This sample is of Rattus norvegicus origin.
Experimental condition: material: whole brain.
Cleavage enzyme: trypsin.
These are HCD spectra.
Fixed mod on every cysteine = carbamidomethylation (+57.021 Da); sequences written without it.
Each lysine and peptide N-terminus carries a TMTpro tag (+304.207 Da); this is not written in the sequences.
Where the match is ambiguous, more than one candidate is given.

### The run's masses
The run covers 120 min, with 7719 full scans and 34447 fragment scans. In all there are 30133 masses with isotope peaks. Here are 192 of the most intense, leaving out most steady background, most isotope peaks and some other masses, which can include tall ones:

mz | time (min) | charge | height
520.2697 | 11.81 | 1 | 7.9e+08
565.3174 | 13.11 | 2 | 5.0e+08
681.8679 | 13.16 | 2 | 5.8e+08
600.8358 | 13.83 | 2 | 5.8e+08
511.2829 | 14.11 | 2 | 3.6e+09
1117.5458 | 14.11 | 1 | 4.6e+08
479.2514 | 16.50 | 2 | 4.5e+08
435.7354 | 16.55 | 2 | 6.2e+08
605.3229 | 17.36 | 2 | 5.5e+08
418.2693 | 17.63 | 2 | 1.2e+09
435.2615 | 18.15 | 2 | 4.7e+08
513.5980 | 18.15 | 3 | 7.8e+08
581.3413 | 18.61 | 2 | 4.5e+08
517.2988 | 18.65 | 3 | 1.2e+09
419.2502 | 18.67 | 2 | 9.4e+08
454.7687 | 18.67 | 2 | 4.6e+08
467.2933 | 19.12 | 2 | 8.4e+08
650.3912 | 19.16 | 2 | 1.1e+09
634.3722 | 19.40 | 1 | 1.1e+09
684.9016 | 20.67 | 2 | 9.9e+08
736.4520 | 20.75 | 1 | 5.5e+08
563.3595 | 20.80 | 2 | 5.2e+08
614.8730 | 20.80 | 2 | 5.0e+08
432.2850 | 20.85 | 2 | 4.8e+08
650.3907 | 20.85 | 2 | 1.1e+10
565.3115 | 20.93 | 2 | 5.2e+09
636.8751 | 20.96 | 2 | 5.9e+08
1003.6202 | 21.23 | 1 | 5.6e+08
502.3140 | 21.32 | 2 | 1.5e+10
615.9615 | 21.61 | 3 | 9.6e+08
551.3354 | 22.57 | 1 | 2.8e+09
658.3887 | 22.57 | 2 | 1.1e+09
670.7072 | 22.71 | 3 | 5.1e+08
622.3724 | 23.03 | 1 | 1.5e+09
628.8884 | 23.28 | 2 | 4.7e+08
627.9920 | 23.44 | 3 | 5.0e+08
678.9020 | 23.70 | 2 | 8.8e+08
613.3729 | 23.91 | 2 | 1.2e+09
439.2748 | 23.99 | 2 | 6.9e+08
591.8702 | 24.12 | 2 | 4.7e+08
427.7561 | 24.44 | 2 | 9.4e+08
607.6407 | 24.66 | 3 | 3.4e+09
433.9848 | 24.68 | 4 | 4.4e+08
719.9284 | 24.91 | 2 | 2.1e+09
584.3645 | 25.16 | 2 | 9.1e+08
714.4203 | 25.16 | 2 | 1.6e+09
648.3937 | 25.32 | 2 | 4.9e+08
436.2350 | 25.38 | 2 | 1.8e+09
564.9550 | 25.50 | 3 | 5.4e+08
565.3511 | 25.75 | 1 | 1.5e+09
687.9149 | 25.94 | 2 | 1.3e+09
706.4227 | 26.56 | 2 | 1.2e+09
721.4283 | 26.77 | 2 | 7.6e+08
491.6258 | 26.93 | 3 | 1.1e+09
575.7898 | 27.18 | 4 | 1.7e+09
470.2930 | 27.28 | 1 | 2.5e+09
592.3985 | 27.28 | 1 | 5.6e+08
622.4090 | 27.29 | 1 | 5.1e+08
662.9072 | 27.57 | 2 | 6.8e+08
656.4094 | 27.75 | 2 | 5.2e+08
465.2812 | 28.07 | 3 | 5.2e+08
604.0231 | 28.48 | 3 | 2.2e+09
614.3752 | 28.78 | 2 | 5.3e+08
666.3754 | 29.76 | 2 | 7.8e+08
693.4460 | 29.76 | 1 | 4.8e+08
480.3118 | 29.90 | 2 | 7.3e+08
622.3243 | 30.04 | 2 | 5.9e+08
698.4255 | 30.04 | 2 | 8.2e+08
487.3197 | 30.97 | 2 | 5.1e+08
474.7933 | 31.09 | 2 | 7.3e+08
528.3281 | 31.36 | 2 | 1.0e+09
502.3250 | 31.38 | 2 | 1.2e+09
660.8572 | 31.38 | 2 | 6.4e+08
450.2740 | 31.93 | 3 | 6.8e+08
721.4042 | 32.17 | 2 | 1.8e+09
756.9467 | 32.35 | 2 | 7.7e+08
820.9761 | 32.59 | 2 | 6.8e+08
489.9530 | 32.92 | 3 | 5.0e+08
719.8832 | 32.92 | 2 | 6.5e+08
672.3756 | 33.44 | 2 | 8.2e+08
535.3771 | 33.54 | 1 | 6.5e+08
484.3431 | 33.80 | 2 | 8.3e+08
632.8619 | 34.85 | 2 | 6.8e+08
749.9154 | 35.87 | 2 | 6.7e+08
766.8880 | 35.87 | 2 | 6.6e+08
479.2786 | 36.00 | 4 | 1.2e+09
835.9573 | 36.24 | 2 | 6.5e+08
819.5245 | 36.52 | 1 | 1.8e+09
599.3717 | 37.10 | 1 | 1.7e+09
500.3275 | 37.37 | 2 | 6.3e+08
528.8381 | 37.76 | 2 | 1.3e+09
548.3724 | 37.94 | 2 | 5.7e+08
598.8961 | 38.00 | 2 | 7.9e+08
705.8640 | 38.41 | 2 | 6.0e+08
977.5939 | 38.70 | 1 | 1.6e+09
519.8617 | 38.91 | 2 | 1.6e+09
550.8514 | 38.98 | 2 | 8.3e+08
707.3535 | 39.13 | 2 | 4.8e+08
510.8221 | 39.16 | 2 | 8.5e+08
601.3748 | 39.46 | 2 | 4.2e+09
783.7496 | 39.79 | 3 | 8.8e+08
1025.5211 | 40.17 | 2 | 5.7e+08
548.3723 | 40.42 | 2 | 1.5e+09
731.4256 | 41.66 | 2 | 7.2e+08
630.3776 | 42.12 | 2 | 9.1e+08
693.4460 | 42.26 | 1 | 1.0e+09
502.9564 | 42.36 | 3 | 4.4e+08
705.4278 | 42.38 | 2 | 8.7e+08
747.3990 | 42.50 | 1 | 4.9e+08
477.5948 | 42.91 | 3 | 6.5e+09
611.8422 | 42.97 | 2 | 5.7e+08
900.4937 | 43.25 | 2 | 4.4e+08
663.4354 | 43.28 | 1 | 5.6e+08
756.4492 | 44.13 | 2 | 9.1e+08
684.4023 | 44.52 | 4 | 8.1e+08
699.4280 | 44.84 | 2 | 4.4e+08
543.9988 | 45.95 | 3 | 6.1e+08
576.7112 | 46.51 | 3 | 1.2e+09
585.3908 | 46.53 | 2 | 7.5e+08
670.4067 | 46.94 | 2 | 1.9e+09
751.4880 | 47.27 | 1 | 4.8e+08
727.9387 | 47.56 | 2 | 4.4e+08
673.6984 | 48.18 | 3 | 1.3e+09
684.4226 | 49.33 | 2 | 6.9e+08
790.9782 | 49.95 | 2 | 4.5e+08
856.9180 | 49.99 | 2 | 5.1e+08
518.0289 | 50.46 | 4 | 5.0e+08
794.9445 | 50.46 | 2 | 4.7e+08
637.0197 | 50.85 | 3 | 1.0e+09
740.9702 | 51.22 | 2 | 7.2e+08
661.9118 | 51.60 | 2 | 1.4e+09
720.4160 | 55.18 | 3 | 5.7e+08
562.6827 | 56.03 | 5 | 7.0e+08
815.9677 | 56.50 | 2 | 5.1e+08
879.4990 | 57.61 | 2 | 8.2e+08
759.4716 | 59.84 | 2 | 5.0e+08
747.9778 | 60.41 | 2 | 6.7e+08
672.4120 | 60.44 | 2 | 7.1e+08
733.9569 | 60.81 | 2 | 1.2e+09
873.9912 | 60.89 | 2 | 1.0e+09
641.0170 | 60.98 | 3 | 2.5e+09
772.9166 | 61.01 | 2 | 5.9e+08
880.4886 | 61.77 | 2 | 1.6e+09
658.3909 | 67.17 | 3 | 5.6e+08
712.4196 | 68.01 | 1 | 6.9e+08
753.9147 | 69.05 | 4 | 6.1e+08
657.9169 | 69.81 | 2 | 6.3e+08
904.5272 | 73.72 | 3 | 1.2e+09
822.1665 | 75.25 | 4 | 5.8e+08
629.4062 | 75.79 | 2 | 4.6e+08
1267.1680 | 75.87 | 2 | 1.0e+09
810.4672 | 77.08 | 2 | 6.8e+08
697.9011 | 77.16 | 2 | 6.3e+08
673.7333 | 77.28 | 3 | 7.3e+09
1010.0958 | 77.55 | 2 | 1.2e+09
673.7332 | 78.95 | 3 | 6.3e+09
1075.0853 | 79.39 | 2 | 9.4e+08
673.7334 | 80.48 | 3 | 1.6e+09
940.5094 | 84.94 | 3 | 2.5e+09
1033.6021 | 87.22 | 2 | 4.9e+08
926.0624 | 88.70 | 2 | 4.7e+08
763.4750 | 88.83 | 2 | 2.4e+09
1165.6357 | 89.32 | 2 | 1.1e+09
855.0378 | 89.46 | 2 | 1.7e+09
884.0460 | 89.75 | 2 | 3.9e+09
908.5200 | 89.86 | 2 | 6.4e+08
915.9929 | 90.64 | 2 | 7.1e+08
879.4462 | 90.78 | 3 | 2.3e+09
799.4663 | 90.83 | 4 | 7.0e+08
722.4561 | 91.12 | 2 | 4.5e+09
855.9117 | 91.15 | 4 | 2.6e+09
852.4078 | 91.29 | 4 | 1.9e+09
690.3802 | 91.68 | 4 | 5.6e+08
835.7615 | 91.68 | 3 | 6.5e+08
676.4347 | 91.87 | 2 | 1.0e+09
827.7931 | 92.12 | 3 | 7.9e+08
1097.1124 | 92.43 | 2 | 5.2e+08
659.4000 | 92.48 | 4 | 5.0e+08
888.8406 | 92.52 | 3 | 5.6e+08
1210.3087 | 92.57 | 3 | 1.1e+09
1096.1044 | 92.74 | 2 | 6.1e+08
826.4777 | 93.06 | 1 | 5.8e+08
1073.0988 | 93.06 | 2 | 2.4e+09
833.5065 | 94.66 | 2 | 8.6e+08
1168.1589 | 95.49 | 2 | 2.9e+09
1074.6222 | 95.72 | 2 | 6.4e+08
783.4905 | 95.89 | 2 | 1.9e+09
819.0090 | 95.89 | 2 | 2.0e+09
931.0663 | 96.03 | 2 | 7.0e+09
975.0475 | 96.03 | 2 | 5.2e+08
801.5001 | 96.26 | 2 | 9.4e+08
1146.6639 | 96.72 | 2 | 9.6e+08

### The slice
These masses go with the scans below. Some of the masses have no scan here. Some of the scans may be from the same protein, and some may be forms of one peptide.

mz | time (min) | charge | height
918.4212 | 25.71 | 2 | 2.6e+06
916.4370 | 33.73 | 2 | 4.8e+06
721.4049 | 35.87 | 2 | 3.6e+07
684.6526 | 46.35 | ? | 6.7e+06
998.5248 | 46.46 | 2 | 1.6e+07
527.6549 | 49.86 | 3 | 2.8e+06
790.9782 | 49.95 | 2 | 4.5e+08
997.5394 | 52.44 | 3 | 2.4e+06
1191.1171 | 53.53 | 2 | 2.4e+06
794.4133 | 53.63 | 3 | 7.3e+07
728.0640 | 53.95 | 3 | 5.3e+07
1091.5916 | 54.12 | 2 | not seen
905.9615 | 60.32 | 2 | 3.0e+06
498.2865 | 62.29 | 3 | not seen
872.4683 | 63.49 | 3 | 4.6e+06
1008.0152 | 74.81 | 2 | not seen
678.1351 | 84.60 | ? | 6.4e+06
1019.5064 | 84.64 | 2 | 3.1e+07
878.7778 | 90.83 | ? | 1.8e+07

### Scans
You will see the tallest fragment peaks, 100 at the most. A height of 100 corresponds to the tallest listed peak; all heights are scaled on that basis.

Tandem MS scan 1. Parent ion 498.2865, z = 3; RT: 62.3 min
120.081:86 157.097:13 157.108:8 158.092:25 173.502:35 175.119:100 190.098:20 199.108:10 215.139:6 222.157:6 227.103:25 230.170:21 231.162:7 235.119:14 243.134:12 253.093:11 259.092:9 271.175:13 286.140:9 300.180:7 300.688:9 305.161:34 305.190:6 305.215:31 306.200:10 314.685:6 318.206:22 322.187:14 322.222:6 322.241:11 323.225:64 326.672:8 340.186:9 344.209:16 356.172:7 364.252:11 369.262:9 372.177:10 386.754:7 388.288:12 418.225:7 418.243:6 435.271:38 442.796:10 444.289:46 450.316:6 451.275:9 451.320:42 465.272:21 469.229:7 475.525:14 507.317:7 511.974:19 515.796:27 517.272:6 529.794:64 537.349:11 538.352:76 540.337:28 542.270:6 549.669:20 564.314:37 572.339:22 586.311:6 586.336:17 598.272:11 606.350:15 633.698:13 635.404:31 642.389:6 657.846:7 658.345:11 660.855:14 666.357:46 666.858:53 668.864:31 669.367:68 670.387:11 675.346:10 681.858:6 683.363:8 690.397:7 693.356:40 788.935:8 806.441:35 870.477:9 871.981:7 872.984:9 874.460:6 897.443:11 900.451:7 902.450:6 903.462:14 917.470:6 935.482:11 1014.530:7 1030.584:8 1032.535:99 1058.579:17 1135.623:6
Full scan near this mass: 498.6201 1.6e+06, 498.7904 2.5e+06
Peptide call: RPELEEIFR
Confidence: 99%
Runners-up: none
Source protein: Phosphoinositide phospholipase C (Plcd3, A0ABK0LMR7)
Fragment assignments:
* 120.081 = Imm-F
* 157.108 = y1-18
* 158.092 = y1-17
* 175.119 = y1
* 231.162 = b1^2+
* 271.175 = b2-17^2+
* 305.161 = y2-17
* 305.215 = cleaved tag
* 322.187 = y2
* 340.186 = internal-PEL
* 344.209 = b3^2+
* 372.177 = internal-ELE
* 418.243 = y3-17
* 435.271 = y3
* 465.272 = b5^2+
* 469.229 = internal-PELE
* 529.794 = b6^2+
* 564.314 = y4
* 586.336 = b7^2+
* 598.272 = internal-PELEE
* 670.387 = b3-17
* 675.346 = y5-18
* 693.356 = y5
* 806.441 = y6
* 917.470 = y7-18
* 935.482 = y7
* 1014.530 = y8-18
* 1030.584 = a6
* 1032.535 = y8
* 1058.579 = b6

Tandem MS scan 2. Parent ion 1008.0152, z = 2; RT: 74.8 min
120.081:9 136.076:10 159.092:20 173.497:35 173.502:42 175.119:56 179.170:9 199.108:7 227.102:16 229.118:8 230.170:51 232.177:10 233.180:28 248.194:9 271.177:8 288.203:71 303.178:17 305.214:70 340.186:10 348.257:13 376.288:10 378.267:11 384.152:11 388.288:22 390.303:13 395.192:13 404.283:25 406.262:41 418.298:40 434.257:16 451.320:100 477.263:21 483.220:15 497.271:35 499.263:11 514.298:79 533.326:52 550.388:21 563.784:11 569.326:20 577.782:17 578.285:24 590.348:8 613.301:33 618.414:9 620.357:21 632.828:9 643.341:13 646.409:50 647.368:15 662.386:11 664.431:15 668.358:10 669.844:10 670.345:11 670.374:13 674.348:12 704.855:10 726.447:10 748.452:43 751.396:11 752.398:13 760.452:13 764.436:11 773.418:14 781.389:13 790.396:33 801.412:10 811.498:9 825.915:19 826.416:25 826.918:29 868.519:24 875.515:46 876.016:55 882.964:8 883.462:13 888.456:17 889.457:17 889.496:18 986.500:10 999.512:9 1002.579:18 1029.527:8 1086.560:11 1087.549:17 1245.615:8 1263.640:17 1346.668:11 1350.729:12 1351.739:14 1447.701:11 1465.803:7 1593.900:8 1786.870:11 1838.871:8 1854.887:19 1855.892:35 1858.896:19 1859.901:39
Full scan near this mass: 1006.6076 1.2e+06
Peptide call: TYTMQGTWVEPELR
Confidence: 99%
Runners-up: none
Source protein: Kinesin-like protein KIF3C (Kif3c, O55165)
Fragment assignments:
* 136.076 = Imm-Y
* 159.092 = Imm-W
* 175.119 = y1
* 271.177 = y2-17
* 288.203 = y2
* 305.214 = cleaved tag
* 340.186 = internal-PEL
* 378.267 = a1
* 406.262 = b1
* 497.271 = y4-17
* 514.298 = y4
* 569.326 = b2
* 643.341 = y5
* 670.374 = b3
* 773.418 = a4
* 801.412 = b4
* 986.500 = b6
* 1029.527 = y8
* 1086.560 = y9
* 1087.549 = b7

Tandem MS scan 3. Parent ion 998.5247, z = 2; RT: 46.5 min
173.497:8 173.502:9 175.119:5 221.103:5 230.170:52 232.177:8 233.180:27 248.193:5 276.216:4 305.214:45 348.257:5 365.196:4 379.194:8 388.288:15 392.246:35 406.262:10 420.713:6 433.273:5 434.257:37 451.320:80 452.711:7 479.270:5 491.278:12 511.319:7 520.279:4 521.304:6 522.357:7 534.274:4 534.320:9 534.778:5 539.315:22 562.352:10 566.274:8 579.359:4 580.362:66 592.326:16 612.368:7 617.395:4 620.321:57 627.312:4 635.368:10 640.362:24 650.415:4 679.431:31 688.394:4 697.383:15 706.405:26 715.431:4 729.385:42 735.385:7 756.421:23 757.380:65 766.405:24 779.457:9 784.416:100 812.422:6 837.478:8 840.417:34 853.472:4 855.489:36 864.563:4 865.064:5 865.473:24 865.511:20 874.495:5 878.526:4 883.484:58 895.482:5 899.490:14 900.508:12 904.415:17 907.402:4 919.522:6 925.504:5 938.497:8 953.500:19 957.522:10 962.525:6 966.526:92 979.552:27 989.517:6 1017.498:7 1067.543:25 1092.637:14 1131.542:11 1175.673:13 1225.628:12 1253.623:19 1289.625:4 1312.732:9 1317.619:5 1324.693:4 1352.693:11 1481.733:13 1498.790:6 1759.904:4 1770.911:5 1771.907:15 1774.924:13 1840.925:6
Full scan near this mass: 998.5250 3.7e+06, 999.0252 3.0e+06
Peptide call: EGEHM[Oxidation]INWVEK
Confidence: 99%
Runners-up: none
Source protein: ATP synthase peripheral stalk subunit b, mitochondrial (Atp5pb, P19511)
Fragment assignments:
* 305.214 = cleaved tag
* 406.262 = a1
* 434.257 = b1
* 451.320 = y1
* 452.711 = b5^2+
* 491.278 = b2
* 562.352 = y2-18
* 566.274 = b7^2+
* 580.362 = y2
* 592.326 = a3
* 620.321 = b3
* 679.431 = y3
* 729.385 = a4
* 757.380 = b4
* 840.417 = b5-64
* 865.511 = y4
* 904.415 = b5
* 953.500 = b6-64
* 962.525 = y5-17
* 966.526 = precursor-64^2+
* 979.552 = y5
* 989.517 = precursor-18^2+
* 1017.498 = b6
* 1067.543 = b7-64
* 1092.637 = y6
* 1131.542 = b7
* 1175.673 = y7-64
* 1253.623 = b8-64
* 1289.625 = a8
* 1312.732 = y8-64
* 1317.619 = b8
* 1352.693 = b9-64
* 1481.733 = b10-64
* 1498.790 = y10-64

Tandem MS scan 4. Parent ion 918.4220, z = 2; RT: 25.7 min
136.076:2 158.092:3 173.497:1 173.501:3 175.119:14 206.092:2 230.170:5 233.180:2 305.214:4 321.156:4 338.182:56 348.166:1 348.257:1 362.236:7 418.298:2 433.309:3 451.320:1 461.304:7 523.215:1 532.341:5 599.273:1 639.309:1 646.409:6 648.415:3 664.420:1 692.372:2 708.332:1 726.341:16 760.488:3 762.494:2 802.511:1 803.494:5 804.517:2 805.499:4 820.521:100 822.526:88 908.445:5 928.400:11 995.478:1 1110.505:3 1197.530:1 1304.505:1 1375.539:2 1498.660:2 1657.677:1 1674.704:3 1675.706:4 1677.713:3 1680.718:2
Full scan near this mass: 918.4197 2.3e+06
Peptide call: GVACTDSDSVSDYR
Confidence: 99%
Runners-up: none
Source protein: Similar to CG31653-PA, isoform CRA_a (Bltp3b, A6IFS5)
Fragment assignments:
* 136.076 = Imm-Y
* 158.092 = y1-17
* 175.119 = y1
* 305.214 = cleaved tag
* 321.156 = y2-17
* 338.182 = y2
* 362.236 = b1
* 433.309 = a2
* 461.304 = b2
* 523.215 = y4-17
* 532.341 = b3
* 639.309 = y5
* 692.372 = b4
* 708.332 = y6-18
* 726.341 = y6
* 908.445 = b6
* 928.400 = y8
* 995.478 = b7
* 1110.505 = b8
* 1197.530 = b9
* 1304.505 = y11
* 1375.539 = y12
* 1498.660 = b12

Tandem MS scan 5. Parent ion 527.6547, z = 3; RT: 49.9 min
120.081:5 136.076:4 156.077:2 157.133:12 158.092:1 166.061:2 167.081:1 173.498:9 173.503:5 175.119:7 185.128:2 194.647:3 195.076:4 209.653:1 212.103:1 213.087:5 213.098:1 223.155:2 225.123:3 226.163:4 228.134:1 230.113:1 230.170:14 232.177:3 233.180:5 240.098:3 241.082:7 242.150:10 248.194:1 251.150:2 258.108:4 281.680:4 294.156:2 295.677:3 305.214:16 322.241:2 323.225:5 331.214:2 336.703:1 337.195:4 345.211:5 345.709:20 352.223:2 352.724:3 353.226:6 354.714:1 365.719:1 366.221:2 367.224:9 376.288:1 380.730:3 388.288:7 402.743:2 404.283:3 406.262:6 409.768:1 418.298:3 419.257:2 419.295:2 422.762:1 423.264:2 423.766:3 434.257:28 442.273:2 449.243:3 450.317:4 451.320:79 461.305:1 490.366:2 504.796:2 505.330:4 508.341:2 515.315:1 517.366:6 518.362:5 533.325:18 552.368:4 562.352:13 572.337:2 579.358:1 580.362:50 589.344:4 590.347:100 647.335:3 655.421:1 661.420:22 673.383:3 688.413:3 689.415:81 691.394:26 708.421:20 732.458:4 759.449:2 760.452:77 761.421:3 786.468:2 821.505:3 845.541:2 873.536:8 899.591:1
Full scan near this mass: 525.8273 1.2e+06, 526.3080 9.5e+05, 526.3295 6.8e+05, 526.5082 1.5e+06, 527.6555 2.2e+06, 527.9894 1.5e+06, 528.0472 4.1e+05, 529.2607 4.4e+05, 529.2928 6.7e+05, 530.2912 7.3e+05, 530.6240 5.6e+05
Peptide call: EVGVALQEK
Confidence: 99%
Runners-up: none
Source protein: Aldo-keto reductase family 1 member B1 (Akr1b1, P07943)
Fragment assignments:
* 157.133 = internal-AL-28
* 185.128 = internal-AL
* 226.163 = y1^2+
* 228.134 = internal-GVA
* 230.113 = internal-QE-28
* 240.098 = internal-QE-18
* 242.150 = internal-LQ
* 258.108 = internal-QE
* 281.680 = y2-18^2+
* 305.214 = cleaved tag
* 345.709 = y3-18^2+
* 354.714 = y3^2+
* 402.743 = y4-17^2+
* 406.262 = a1
* 434.257 = b1
* 451.320 = y1
* 505.330 = a2
* 515.315 = b2-18
* 533.325 = b2
* 562.352 = a3
* 572.337 = b3-18
* 580.362 = y2
* 590.347 = b3
* 661.420 = a4
* 689.415 = b4
* 691.394 = y3-17
* 708.421 = y3
* 732.458 = a5
* 760.452 = b5
* 821.505 = y4
* 845.541 = a6
* 873.536 = b6

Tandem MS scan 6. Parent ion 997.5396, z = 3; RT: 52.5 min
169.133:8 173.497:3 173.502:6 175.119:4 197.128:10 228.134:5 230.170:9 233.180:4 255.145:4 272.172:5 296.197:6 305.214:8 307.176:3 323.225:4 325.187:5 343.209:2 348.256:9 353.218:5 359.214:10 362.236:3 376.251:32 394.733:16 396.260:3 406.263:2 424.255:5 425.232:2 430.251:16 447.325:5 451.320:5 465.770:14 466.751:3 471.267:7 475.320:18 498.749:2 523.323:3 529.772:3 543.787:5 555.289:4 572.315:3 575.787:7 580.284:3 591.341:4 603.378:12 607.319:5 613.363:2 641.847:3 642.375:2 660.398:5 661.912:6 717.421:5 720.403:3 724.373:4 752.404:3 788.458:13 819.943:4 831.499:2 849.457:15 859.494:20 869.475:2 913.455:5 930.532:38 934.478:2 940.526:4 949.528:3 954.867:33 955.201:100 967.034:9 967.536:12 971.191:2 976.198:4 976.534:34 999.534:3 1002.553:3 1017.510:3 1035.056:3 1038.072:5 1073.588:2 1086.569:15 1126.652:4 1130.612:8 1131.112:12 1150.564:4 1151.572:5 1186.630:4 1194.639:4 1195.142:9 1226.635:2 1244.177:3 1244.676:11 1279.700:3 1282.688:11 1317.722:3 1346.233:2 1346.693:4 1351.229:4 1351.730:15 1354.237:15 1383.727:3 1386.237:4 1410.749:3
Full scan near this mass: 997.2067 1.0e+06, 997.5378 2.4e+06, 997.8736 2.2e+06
Peptide call: AVQGGAAAPVVGAVQPVPGM[Oxidation]PPM[Oxidation]TQAPR
Confidence: 90%
Runners-up: none
Source protein: U1 small nuclear ribonucleoprotein A (Snrpa, A0A9K3Y6T2)
Fragment assignments:
* 175.119 = y1
* 228.134 = internal-VGA
* 255.145 = y2-17
* 272.172 = y2
* 296.197 = internal-PVV
* 305.214 = cleaved tag
* 325.187 = internal-VQP
* 343.209 = y3
* 348.256 = a1
* 353.218 = internal-PVVG
* 376.251 = b1
* 424.255 = internal-VQPV
* 447.325 = a2
* 471.267 = y4
* 475.320 = b2
* 523.323 = internal-PVVGAV
* 555.289 = y5-17
* 572.315 = y5
* 603.378 = b3
* 660.398 = b4
* 717.421 = b5
* 752.404 = y7-64
* 788.458 = b6
* 831.499 = a7
* 849.457 = y8-64
* 859.494 = b7
* 913.455 = y8
* 930.532 = b8
* 976.198 = precursor-64^3+
* 1126.652 = b10
* 1150.564 = y11-64
* 1151.572 = y11-64 iso1
* 1346.693 = y13-64

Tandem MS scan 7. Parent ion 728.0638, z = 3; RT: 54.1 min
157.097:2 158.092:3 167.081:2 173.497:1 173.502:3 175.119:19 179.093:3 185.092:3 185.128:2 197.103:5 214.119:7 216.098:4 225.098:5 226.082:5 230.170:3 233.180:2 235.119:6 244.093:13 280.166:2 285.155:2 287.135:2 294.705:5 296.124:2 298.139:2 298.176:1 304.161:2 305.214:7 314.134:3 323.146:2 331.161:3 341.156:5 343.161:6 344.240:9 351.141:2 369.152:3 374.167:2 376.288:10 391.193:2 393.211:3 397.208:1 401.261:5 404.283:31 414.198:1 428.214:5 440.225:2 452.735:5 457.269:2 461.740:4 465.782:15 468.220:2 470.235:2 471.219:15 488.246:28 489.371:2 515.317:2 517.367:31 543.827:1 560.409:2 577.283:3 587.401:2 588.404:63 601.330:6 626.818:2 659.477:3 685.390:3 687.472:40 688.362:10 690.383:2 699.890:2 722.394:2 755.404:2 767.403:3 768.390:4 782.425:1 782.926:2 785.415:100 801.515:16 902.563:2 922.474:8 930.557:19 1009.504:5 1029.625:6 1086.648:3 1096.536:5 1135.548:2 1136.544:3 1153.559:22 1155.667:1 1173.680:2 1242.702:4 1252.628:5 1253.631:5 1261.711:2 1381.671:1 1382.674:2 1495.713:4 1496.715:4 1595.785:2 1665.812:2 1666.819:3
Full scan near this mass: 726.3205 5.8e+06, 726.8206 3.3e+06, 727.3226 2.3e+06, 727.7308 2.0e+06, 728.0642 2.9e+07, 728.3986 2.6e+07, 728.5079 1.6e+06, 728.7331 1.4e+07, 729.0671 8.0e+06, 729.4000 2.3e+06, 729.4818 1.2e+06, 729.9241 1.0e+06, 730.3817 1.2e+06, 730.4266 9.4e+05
Peptide call: VIAVNEVGSSHPSLPSER
Confidence: 99%
Runners-up: none
Source protein: Neurofascin (Nfasc, P97685)
Fragment assignments:
* 157.097 = internal-VG
* 158.092 = y1-17
* 167.081 = internal-PS-18
* 175.119 = y1
* 185.092 = internal-PS
* 185.128 = internal-IA
* 197.103 = internal-SH-28
* 214.119 = internal-VN
* 216.098 = internal-NE-28
* 225.098 = internal-SH
* 226.082 = internal-NE-18
* 235.119 = internal-HP
* 244.093 = internal-NE
* 280.166 = internal-PSL-18
* 285.155 = internal-AVN
* 287.135 = y2-17
* 296.124 = internal-PSE-18
* 298.176 = internal-PSL
* 304.161 = y2
* 305.214 = cleaved tag
* 314.134 = internal-PSE
* 331.161 = internal-VGSS
* 343.161 = internal-VNE
* 369.152 = internal-GSSH
* 374.167 = y3-17
* 376.288 = a1
* 391.193 = y3
* 393.211 = y7^2+
* 404.283 = b1
* 414.198 = internal-AVNE
* 452.735 = y8-18^2+
* 461.740 = y8^2+
* 470.235 = y4-18
* 471.219 = y4-17
* 488.246 = y4
* 489.371 = a2
* 517.367 = b2
* 560.409 = a3
* 577.283 = y11^2+
* 588.404 = b3
* 601.330 = y5
* 626.818 = y12^2+
* 659.477 = a4
* 687.472 = b4
* 688.362 = y6
* 690.383 = b11-18^2+
* 722.394 = precursor-17^3+
* 767.403 = y7-18
* 768.390 = y7-17
* 782.425 = b13-18^2+
* 782.926 = b13-18^2+ iso1
* 785.415 = y7
* 801.515 = b5
* 902.563 = a6
* 922.474 = y8
* 930.557 = b6
* 1009.504 = y9
* 1029.625 = b7
* 1086.648 = b8
* 1096.536 = y10
* 1135.548 = y11-18
* 1136.544 = y11-18 iso1
* 1153.559 = y11
* 1155.667 = b9-18
* 1173.680 = b9
* 1242.702 = b10-18
* 1252.628 = y12
* 1253.631 = y12 iso1
* 1381.671 = y13
* 1382.674 = y13 iso1
* 1495.713 = y14
* 1496.715 = y14 iso1
* 1665.812 = y16
* 1666.819 = y16 iso1

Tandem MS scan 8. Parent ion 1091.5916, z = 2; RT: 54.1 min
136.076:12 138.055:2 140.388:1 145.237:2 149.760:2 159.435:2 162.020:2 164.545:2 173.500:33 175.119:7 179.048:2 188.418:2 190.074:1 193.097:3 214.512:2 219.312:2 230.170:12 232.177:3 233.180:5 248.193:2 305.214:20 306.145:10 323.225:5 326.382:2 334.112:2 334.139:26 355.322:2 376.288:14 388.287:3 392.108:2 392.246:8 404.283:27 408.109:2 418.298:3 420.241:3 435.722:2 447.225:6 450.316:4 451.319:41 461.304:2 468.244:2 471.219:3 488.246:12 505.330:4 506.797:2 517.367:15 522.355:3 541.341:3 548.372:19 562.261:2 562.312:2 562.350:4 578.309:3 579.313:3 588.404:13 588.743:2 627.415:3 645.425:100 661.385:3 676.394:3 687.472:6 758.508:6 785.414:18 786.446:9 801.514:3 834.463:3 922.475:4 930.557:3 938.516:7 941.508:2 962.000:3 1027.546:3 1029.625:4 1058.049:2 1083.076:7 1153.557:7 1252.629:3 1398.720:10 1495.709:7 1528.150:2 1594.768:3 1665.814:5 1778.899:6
The same neutral mass as scan 7, in a different charge state and at about the same time. The peaks in common include scan 7's y1, y4, y7, y8, y11, y12, y14 and y16.
Peptide call: VIAVNEVGSSHPSLPSER
Confidence: 99%
Runners-up: none
Source protein: Neurofascin (Nfasc, P97685)
Fragment assignments:
* 175.119 = y1
* 305.214 = cleaved tag
* 376.288 = a1
* 404.283 = b1
* 471.219 = y4-17
* 488.246 = y4
* 517.367 = b2
* 588.404 = b3
* 687.472 = b4
* 785.414 = y7
* 801.514 = b5
* 922.475 = y8
* 930.557 = b6
* 1029.625 = b7
* 1083.076 = precursor-17^2+
* 1153.557 = y11
* 1252.629 = y12
* 1495.709 = y14
* 1594.768 = y15
* 1665.814 = y16
* 1778.899 = y17

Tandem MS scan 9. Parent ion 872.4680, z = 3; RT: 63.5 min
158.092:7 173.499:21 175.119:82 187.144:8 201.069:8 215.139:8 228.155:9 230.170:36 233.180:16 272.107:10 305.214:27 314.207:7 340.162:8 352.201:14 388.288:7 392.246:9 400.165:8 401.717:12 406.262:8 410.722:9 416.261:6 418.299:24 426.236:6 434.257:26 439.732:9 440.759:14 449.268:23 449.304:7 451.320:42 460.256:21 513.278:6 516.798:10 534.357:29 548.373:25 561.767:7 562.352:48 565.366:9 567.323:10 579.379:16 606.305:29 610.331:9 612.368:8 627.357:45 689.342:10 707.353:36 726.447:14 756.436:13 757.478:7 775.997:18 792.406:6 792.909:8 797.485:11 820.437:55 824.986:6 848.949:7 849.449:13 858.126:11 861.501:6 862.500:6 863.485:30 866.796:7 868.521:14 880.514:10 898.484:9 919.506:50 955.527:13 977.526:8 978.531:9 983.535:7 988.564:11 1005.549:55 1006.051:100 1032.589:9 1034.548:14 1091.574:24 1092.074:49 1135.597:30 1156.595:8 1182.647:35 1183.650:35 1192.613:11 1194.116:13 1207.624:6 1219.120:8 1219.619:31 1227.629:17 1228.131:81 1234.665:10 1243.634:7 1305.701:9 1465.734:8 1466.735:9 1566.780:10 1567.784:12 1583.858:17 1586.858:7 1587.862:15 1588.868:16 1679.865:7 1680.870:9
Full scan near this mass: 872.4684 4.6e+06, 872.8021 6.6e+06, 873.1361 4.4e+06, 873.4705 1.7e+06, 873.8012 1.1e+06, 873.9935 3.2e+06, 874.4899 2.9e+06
Peptide call: EGDTLVLTCAVTGNPRPNQIR
Confidence: 99%
Runners-up: none
Source protein: Cell adhesion molecule 4 (Cadm4, Q1WIM1)
Fragment assignments:
* 158.092 = y1-17
* 175.119 = y1
* 305.214 = cleaved tag
* 314.207 = internal-TLV
* 340.162 = internal-PNQ
* 406.262 = a1
* 416.261 = y3
* 434.257 = b1
* 440.759 = y7^2+
* 513.278 = y4-17
* 606.305 = b3
* 610.331 = y5-17
* 627.357 = y5
* 689.342 = b4-18
* 707.353 = b4
* 792.406 = y14^2+
* 792.909 = y14^2+ iso1
* 820.437 = b5
* 848.949 = y15^2+
* 849.449 = y15^2+ iso1
* 863.485 = y7-17
* 866.796 = precursor-17^3+
* 880.514 = y7
* 898.484 = y16^2+
* 919.506 = b6
* 977.526 = y8-17
* 978.531 = y8-17 iso1
* 1005.549 = y18^2+
* 1006.051 = y18^2+ iso1
* 1032.589 = b7
* 1034.548 = y9-17
* 1091.574 = y20^2+
* 1092.074 = y20^2+ iso1
* 1135.597 = y10-17
* 1234.665 = y11-17
* 1305.701 = y12-17
* 1465.734 = y13-17
* 1466.735 = y13-17 iso1
* 1566.780 = y14-17
* 1567.784 = y14-17 iso1
* 1679.865 = y15-17
* 1680.870 = y15-17 iso1

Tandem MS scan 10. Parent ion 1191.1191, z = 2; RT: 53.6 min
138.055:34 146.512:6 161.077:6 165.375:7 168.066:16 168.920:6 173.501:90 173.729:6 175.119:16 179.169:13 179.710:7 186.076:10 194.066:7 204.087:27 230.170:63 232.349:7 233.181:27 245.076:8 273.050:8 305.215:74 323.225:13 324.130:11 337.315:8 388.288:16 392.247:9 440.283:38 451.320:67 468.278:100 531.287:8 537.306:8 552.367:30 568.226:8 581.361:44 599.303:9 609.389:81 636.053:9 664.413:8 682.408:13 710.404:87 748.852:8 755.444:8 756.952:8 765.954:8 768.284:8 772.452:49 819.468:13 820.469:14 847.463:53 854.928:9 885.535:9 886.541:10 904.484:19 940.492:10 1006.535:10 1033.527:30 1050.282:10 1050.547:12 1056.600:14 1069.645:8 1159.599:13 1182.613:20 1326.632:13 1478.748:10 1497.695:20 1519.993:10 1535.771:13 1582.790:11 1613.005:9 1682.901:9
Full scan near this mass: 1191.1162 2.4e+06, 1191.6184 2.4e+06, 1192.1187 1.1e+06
Peptide call: YLEHGEYEGNLYGTK
Confidence: 99%
Runners-up: none
Source protein: a variant or close relative of MAGUK p55 subfamily member 2 (Mpp2, D3ZAA9)
Fragment assignments:
* 305.215 = cleaved tag
* 324.130 = internal-EHG
* 440.283 = a1
* 451.320 = y1
* 468.278 = b1
* 552.367 = y2
* 581.361 = b2
* 609.389 = y3
* 682.408 = a3
* 710.404 = b3
* 748.852 = b10^2+
* 772.452 = y4
* 819.468 = a4
* 820.469 = a4 iso1
* 847.463 = b4
* 885.535 = y5
* 886.541 = y5 iso1
* 904.484 = b5
* 1033.527 = b6
* 1056.600 = y7
* 1182.613 = precursor-17^2+

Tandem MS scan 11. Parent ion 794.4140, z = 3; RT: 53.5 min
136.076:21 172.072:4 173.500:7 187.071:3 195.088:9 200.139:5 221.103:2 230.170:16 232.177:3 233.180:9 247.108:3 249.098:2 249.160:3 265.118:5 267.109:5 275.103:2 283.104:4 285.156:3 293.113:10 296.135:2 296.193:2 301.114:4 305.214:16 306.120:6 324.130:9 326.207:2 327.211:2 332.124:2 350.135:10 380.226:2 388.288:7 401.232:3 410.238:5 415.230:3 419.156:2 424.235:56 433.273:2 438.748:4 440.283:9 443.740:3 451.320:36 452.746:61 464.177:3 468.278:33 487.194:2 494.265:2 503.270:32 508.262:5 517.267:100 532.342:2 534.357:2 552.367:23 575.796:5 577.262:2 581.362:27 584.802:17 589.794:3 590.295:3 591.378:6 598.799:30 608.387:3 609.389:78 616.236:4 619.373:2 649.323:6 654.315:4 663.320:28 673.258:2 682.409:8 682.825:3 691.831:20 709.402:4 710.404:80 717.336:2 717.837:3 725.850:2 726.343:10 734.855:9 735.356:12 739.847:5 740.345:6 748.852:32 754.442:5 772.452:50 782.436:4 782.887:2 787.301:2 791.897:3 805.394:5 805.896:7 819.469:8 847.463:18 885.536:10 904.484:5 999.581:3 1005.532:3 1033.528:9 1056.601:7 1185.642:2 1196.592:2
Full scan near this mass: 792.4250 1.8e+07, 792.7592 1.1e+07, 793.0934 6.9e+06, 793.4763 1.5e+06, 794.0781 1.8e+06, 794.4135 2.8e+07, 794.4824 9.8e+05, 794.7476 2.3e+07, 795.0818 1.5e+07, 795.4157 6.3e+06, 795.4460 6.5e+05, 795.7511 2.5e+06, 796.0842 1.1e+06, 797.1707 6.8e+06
Same neutral mass as scan 10, at another charge and at about the same time. The peaks in common include that scan's b6, b10^2+, y1, y2, y3, y4, y5 and y7.
Peptide call: YLEHGEYEGNLYGTK
Confidence: 99%
Runners-up: none
Source protein: a variant or close relative of MAGUK p55 subfamily member 2 (Mpp2, D3ZAA9)
Fragment assignments:
* 136.076 = Imm-Y
* 172.072 = internal-GN
* 187.071 = internal-GE
* 195.088 = internal-HG
* 249.098 = internal-EH-18
* 265.118 = internal-EY-28
* 267.109 = internal-EH
* 275.103 = internal-EY-18
* 283.104 = internal-EGN-18
* 285.156 = internal-GNL
* 293.113 = internal-EY
* 296.193 = y3-18^2+
* 301.114 = internal-EGN
* 305.214 = cleaved tag
* 306.120 = internal-EHG-18
* 324.130 = internal-EHG
* 332.124 = internal-GEY-18
* 350.135 = internal-GEY
* 415.230 = b4-18^2+
* 424.235 = b4^2+
* 440.283 = a1
* 443.740 = b5-18^2+
* 451.320 = y1
* 452.746 = b5^2+
* 464.177 = internal-YEGN
* 468.278 = b1
* 487.194 = internal-HGEY
* 508.262 = b6-18^2+
* 517.267 = b6^2+
* 534.357 = y2-18
* 552.367 = y2
* 581.362 = b2
* 589.794 = b7-18^2+
* 590.295 = b7-18^2+ iso1
* 591.378 = y3-18
* 598.799 = b7^2+
* 609.389 = y3
* 654.315 = b8-18^2+
* 663.320 = b8^2+
* 682.409 = a3
* 682.825 = b9-18^2+
* 691.831 = b9^2+
* 710.404 = b3
* 739.847 = b10-18^2+
* 740.345 = b10-17^2+
* 748.852 = b10^2+
* 754.442 = y4-18
* 772.452 = y4
* 805.394 = b11^2+
* 805.896 = b11^2+ iso1
* 819.469 = a4
* 847.463 = b4
* 885.536 = y5
* 904.484 = b5
* 999.581 = y6
* 1005.532 = a6
* 1033.528 = b6
* 1056.601 = y7
* 1185.642 = y8
* 1196.592 = b7

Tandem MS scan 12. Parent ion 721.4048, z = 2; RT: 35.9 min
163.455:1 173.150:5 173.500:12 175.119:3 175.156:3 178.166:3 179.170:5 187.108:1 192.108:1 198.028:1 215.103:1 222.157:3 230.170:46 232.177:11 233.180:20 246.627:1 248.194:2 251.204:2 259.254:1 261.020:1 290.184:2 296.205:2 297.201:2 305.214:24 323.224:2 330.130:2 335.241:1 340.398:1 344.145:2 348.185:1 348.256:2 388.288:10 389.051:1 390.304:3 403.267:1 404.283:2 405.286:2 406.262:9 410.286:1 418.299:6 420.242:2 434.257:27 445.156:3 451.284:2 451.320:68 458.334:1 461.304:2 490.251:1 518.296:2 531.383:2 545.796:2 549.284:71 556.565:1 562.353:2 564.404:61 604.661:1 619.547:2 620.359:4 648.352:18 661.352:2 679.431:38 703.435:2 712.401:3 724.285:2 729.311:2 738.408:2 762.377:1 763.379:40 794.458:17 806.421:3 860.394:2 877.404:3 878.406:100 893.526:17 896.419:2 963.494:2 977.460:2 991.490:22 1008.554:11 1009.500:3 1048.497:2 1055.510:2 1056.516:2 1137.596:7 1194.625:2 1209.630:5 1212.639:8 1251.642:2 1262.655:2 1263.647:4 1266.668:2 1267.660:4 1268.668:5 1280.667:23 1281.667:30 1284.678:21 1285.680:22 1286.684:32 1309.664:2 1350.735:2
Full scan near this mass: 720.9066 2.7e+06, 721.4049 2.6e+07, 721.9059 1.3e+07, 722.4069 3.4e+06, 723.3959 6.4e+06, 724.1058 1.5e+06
Peptide call: EDVDDIK
Confidence: 99%
Runners-up: none
Source protein: Synaptosomal-associated protein 47 (Snap47, Q6P6S0)
Fragment assignments:
* 187.108 = internal-DV-28
* 215.103 = internal-DV
* 305.214 = cleaved tag
* 330.130 = internal-DVD
* 344.145 = internal-DDI
* 406.262 = a1
* 434.257 = b1
* 445.156 = internal-DVDD
* 451.320 = y1
* 549.284 = b2
* 564.404 = y2
* 620.359 = a3
* 648.352 = b3
* 679.431 = y3
* 712.401 = precursor-18^2+
* 763.379 = b4
* 794.458 = y4
* 860.394 = b5-18
* 878.406 = b5
* 893.526 = y5
* 963.494 = a6
* 991.490 = b6
* 1008.554 = y6

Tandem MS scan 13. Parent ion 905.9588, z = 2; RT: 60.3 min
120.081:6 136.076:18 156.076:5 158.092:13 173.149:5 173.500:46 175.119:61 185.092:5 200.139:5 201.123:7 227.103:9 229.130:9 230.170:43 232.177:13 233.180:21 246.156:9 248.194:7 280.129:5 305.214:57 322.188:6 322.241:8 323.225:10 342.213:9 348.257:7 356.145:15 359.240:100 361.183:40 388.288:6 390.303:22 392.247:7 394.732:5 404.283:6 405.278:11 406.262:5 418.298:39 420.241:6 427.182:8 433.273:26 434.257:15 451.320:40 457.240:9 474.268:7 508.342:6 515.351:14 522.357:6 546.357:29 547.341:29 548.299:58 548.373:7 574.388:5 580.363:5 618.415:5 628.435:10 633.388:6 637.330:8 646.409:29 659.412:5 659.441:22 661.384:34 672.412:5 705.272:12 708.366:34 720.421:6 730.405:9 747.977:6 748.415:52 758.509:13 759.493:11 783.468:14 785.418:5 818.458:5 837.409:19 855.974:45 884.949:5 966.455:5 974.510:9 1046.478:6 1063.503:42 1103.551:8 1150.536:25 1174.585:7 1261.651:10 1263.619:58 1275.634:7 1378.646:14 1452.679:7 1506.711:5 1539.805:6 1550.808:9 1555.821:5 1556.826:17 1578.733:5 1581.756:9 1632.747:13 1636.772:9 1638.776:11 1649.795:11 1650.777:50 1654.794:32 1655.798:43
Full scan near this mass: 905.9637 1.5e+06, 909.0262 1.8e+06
Peptide call: QDLSPEEAYDLAR
Confidence: 99%
Runners-up: none
Source protein: Proteasome subunit beta type-8 (Psmb8, P28064)
Fragment assignments:
* 136.076 = Imm-Y
* 158.092 = y1-17
* 175.119 = y1
* 185.092 = internal-SP
* 201.123 = internal-LS
* 227.103 = internal-PE
* 229.130 = y2-17
* 246.156 = y2
* 305.214 = cleaved tag
* 342.213 = y3-17
* 356.145 = internal-PEE
* 359.240 = y3
* 405.278 = a1
* 427.182 = internal-PEEA
* 433.273 = b1
* 457.240 = y4-17
* 474.268 = y4
* 548.299 = b2
* 633.388 = a3
* 637.330 = y5
* 661.384 = b3
* 705.272 = internal-PEEAYD
* 708.366 = y6
* 720.421 = a4
* 730.405 = b4-18
* 748.415 = b4
* 837.409 = y7
* 966.455 = y8
* 974.510 = b6
* 1046.478 = y9-17
* 1063.503 = y9
* 1103.551 = b7
* 1150.536 = y10
* 1174.585 = b8
* 1263.619 = y11
* 1378.646 = y12
* 1452.679 = b10

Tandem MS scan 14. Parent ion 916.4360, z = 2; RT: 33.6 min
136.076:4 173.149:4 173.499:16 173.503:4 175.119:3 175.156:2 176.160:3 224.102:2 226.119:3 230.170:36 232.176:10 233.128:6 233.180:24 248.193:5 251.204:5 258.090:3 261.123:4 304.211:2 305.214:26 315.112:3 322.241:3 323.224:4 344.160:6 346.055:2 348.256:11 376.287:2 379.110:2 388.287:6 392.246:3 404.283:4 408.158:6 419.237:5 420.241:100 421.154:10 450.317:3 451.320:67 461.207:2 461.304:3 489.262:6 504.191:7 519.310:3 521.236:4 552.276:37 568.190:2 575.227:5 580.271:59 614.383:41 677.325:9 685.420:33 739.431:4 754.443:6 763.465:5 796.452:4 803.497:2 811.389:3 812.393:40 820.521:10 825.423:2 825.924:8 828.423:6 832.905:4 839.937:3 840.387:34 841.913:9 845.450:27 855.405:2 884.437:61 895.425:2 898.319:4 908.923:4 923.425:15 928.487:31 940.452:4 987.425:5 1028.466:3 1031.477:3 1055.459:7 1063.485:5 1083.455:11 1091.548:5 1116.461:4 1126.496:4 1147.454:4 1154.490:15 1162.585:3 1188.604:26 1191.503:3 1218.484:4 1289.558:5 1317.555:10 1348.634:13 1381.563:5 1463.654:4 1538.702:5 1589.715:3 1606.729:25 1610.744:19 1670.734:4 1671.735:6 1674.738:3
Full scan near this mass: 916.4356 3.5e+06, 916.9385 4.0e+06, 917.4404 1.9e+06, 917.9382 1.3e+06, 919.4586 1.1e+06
Peptide call: DCPYM[Oxidation]CAYK
Confidence: 99%
Runners-up: none
Source protein: Phosphatidylinositol transfer protein alpha isoform (Pitpna, P16446)
Fragment assignments:
* 136.076 = Imm-Y
* 305.214 = cleaved tag
* 379.110 = internal-M[Oxidation]CA
* 392.246 = a1
* 408.158 = internal-PYM[Oxidation]
* 420.241 = b1
* 421.154 = internal-CPY
* 451.320 = y1
* 552.276 = a2
* 568.190 = internal-CPYM[Oxidation]
* 580.271 = b2
* 614.383 = y2
* 677.325 = b3
* 685.420 = y3
* 812.393 = a4
* 828.423 = y4-17
* 840.387 = b4
* 845.450 = y4
* 884.437 = precursor-64^2+
* 923.425 = b5-64
* 928.487 = y5-64
* 987.425 = b5
* 1083.455 = b6-64
* 1091.548 = y6-64
* 1147.454 = b6
* 1154.490 = b7-64
* 1188.604 = y7-64
* 1218.484 = b7
* 1317.555 = b8-64
* 1348.634 = y8-64
* 1381.563 = b8

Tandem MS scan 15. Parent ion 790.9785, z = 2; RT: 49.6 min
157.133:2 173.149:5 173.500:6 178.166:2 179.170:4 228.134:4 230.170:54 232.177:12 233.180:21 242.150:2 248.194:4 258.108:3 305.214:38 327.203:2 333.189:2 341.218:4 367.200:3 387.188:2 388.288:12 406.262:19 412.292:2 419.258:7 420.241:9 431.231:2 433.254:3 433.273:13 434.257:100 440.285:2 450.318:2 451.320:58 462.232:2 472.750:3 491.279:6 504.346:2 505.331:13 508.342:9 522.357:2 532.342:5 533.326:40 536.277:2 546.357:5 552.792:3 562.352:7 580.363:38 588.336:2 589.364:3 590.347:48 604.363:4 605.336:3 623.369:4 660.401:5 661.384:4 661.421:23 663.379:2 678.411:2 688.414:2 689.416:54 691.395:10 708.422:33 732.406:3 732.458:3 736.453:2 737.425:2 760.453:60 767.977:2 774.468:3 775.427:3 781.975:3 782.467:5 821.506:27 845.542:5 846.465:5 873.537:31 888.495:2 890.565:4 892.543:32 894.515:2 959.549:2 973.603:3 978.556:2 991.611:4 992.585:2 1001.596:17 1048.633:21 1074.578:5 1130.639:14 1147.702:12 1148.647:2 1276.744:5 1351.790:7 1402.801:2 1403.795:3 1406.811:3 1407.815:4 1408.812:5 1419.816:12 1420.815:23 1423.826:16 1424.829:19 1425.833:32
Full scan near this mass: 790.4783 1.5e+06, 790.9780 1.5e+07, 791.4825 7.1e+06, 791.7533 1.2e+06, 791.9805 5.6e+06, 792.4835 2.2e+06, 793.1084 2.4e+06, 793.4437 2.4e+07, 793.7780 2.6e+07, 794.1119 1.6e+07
The same neutral mass as scan 5, at another charge and at about the same time. Shared peaks include that scan's b3, b4, b5, b6, y1, y2, y3 and y4.
Peptide call: EVGVALQEK
Confidence: 99%
Runners-up: none
Source protein: Aldo-keto reductase family 1 member B1 (Akr1b1, P07943)
Fragment assignments:
* 228.134 = internal-GVA
* 242.150 = internal-LQ
* 258.108 = internal-QE
* 305.214 = cleaved tag
* 327.203 = internal-VGVA
* 341.218 = internal-GVAL
* 406.262 = a1
* 434.257 = b1
* 451.320 = y1
* 505.331 = a2
* 533.326 = b2
* 562.352 = a3
* 580.363 = y2
* 590.347 = b3
* 661.421 = a4
* 689.416 = b4
* 691.395 = y3-17
* 708.422 = y3
* 732.458 = a5
* 760.453 = b5
* 781.975 = precursor-18^2+
* 782.467 = precursor-17^2+
* 821.506 = y4
* 845.542 = a6
* 873.537 = b6
* 892.543 = y5
* 973.603 = y6-18
* 991.611 = y6
* 1001.596 = b7
* 1048.633 = y7
* 1130.639 = b8
* 1147.702 = y8

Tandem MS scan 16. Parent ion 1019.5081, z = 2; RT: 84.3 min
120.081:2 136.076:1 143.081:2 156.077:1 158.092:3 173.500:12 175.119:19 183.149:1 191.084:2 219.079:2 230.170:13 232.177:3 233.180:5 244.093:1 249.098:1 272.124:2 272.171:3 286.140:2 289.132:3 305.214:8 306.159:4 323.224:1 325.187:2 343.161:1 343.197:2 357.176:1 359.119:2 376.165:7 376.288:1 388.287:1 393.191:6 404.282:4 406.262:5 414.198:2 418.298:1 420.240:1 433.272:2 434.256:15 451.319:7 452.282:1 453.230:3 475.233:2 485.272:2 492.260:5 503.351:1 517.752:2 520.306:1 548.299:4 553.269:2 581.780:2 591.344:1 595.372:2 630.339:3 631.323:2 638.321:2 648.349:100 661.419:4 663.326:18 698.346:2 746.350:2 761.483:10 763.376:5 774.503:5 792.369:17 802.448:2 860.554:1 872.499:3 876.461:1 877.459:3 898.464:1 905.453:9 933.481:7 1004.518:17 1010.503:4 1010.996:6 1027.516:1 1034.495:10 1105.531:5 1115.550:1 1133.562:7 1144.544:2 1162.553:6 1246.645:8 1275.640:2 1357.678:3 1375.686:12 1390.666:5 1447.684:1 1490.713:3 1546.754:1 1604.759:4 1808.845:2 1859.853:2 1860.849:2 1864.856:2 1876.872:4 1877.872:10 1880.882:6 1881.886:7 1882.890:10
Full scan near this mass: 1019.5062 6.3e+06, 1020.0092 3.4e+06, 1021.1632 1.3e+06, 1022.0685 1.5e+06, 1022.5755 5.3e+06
Peptide call: ENDEIEAGIDGVVSMR
Confidence: 99%
Runners-up: none
Source protein: Oxaloacetate tautomerase FAHD1, mitochondrial (Fahd1, Q6AYQ8)
Fragment assignments:
* 158.092 = y1-17
* 175.119 = y1
* 191.084 = internal-SM-28
* 219.079 = internal-SM
* 272.124 = internal-DGV
* 286.140 = internal-GID
* 289.132 = y2-17
* 305.214 = cleaved tag
* 306.159 = y2
* 343.161 = internal-GIDG
* 343.197 = internal-GVVS
* 357.176 = internal-AGID
* 359.119 = internal-NDE
* 376.165 = y3-17
* 393.191 = y3
* 406.262 = a1
* 434.256 = b1
* 475.233 = y4-17
* 492.260 = y4
* 520.306 = a2
* 548.299 = b2
* 630.339 = y6-18
* 631.323 = y6-17
* 648.349 = y6
* 663.326 = b3
* 746.350 = y7-17
* 763.376 = y7
* 792.369 = b4
* 876.461 = y8
* 877.459 = a5
* 905.453 = b5
* 933.481 = y9
* 1004.518 = y10
* 1010.503 = precursor-18^2+
* 1010.996 = precursor-17^2+
* 1034.495 = b6
* 1105.531 = b7
* 1115.550 = y11-18
* 1133.562 = y11
* 1144.544 = b8-18
* 1162.553 = b8
* 1246.645 = y12
* 1275.640 = b9
* 1357.678 = y13-18
* 1375.686 = y13
* 1390.666 = b10
* 1447.684 = b11
* 1490.713 = y14
* 1546.754 = b12
* 1604.759 = y15

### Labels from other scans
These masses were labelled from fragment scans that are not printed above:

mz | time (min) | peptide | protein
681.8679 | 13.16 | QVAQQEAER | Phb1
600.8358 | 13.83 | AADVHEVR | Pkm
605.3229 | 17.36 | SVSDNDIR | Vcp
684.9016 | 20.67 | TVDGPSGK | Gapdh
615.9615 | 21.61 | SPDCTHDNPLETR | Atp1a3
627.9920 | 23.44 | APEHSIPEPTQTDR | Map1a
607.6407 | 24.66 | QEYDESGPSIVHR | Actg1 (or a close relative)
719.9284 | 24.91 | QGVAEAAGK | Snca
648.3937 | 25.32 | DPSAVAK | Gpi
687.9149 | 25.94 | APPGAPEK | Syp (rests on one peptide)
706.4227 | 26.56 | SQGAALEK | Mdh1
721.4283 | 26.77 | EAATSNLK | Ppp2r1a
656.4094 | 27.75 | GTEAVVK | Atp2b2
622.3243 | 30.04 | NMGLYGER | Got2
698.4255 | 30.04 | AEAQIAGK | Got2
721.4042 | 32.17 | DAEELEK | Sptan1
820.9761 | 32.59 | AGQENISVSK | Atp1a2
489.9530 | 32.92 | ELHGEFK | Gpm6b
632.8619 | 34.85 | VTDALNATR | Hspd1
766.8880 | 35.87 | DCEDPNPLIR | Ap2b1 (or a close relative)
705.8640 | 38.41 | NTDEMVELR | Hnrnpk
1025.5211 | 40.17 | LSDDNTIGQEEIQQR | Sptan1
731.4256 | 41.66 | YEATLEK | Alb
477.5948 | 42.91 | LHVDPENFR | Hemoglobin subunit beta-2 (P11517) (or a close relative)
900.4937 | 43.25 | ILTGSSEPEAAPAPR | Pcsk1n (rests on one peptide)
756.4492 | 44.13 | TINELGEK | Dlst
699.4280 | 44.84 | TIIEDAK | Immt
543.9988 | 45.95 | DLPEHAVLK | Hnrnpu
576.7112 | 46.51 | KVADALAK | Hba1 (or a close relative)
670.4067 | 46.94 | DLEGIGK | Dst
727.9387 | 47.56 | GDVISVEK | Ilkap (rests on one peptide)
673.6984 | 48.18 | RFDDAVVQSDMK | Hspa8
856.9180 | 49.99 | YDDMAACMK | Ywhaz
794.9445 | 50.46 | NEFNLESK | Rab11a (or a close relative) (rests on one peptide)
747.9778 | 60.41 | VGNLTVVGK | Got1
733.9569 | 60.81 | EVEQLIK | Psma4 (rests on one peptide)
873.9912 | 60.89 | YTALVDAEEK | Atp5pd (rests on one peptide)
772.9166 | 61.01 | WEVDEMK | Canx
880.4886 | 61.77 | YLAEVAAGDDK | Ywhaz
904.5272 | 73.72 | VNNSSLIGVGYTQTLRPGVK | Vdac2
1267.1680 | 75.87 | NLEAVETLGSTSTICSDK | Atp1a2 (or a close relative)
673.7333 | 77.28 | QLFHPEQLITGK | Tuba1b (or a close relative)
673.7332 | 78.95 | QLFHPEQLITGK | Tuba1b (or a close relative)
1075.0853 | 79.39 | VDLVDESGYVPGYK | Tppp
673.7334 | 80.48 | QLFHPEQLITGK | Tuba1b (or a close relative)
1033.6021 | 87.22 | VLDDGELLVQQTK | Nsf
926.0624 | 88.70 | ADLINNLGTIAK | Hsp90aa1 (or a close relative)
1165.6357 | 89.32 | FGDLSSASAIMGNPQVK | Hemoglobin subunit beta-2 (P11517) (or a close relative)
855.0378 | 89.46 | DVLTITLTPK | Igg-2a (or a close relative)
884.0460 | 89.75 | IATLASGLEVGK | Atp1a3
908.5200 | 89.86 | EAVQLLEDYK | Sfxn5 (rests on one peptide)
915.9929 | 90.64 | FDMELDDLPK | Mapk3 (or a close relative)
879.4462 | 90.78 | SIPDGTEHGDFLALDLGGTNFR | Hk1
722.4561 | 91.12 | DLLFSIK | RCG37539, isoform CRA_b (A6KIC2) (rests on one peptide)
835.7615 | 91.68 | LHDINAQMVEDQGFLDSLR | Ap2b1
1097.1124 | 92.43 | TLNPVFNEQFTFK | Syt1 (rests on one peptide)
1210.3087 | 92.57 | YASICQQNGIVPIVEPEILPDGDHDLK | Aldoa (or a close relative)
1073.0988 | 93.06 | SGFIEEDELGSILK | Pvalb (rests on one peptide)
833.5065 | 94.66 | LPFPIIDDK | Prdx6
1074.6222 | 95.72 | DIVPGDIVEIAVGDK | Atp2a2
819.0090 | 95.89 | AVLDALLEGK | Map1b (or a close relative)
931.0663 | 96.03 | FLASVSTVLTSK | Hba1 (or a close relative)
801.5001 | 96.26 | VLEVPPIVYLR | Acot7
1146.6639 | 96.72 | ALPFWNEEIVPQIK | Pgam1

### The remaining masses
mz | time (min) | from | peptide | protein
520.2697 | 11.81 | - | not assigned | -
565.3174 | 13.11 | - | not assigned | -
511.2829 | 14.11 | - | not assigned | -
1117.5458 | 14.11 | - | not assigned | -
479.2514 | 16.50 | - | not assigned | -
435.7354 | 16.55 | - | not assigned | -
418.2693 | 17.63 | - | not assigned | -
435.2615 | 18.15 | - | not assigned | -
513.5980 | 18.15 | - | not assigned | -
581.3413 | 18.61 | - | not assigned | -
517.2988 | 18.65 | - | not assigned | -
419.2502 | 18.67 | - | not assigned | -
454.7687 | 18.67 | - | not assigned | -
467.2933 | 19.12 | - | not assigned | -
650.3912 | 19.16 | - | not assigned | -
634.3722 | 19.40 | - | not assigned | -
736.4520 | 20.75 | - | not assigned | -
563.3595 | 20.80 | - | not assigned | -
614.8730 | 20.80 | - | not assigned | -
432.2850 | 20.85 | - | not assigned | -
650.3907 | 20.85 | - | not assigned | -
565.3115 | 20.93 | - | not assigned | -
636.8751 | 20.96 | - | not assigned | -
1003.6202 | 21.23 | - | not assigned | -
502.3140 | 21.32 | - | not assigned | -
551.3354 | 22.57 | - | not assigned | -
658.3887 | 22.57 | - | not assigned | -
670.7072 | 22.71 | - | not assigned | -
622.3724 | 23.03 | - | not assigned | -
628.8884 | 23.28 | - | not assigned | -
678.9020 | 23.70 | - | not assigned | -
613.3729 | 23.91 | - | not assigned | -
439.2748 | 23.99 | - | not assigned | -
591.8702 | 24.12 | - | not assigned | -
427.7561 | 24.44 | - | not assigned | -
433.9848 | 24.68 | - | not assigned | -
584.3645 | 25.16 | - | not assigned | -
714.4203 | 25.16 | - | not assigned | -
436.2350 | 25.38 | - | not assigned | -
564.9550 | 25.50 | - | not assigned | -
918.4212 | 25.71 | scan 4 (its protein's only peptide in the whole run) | GVACTDSDSVSDYR | Bltp3b (rests on one peptide)
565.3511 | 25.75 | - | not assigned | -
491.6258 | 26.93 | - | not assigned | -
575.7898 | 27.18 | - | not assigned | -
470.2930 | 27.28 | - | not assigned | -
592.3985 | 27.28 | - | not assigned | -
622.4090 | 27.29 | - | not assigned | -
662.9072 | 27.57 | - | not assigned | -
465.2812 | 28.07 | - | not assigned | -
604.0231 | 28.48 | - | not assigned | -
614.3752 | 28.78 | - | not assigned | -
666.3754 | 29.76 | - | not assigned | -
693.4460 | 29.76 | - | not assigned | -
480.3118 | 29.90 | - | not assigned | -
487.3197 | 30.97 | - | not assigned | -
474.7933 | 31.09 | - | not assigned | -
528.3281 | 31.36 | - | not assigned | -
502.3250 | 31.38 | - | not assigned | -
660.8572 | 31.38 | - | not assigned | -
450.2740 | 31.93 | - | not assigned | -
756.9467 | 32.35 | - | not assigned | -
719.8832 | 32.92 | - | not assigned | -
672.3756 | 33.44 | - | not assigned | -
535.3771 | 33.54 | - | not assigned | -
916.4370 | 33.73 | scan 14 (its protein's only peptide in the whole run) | DCPYM[Oxidation]CAYK | Pitpna (rests on one peptide)
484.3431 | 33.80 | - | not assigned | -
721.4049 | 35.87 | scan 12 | EDVDDIK | Snap47
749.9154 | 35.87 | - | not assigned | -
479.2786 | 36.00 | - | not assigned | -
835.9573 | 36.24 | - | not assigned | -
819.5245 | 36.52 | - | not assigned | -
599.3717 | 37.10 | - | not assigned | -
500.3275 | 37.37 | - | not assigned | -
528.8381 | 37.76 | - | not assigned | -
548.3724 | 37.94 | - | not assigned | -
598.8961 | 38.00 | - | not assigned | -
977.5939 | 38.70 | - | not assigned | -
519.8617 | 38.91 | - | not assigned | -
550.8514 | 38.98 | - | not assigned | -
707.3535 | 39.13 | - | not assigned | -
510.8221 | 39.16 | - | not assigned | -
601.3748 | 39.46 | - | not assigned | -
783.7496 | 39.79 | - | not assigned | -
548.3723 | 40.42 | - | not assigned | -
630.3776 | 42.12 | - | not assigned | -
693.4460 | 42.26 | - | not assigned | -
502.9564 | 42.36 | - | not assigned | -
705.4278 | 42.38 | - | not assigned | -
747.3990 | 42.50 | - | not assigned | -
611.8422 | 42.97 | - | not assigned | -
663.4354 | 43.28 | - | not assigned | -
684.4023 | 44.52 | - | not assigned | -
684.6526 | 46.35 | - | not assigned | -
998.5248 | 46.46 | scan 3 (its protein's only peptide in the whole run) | EGEHM[Oxidation]INWVEK | Atp5pb (rests on one peptide)
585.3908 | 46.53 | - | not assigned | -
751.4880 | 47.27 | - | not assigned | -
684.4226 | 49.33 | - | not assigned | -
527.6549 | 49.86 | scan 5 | EVGVALQEK | Akr1b1
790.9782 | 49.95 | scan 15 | EVGVALQEK | Akr1b1
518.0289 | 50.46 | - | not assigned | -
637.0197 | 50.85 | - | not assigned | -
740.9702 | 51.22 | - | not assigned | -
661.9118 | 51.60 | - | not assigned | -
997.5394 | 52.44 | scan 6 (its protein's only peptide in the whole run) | AVQGGAAAPVVGAVQPVPGM[Oxidation]PPM[Oxidation]TQAPR | Snrpa (rests on one peptide)
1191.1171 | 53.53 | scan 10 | YLEHGEYEGNLYGTK | a variant or close relative of Mpp2
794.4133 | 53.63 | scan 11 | YLEHGEYEGNLYGTK | a variant or close relative of Mpp2
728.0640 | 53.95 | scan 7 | VIAVNEVGSSHPSLPSER | Nfasc
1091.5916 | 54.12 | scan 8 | VIAVNEVGSSHPSLPSER | Nfasc
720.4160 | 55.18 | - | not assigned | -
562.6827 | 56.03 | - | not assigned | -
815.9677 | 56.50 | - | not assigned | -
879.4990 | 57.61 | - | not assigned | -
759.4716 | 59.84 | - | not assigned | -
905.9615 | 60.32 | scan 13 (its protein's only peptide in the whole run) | QDLSPEEAYDLAR | Psmb8 (rests on one peptide)
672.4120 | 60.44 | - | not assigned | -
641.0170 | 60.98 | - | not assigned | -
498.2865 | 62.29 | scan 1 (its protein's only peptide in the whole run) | RPELEEIFR | Plcd3 (rests on one peptide)
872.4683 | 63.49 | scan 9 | EGDTLVLTCAVTGNPRPNQIR | Cadm4
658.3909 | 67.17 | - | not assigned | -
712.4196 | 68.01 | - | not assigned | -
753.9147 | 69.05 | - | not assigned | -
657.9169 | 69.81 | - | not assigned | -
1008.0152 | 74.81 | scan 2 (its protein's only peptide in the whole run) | TYTMQGTWVEPELR | Kif3c (rests on one peptide)
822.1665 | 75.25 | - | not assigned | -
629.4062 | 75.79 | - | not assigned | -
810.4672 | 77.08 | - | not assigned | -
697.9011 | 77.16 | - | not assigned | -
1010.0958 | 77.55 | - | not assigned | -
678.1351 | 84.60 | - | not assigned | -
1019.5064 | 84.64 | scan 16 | ENDEIEAGIDGVVSMR | Fahd1
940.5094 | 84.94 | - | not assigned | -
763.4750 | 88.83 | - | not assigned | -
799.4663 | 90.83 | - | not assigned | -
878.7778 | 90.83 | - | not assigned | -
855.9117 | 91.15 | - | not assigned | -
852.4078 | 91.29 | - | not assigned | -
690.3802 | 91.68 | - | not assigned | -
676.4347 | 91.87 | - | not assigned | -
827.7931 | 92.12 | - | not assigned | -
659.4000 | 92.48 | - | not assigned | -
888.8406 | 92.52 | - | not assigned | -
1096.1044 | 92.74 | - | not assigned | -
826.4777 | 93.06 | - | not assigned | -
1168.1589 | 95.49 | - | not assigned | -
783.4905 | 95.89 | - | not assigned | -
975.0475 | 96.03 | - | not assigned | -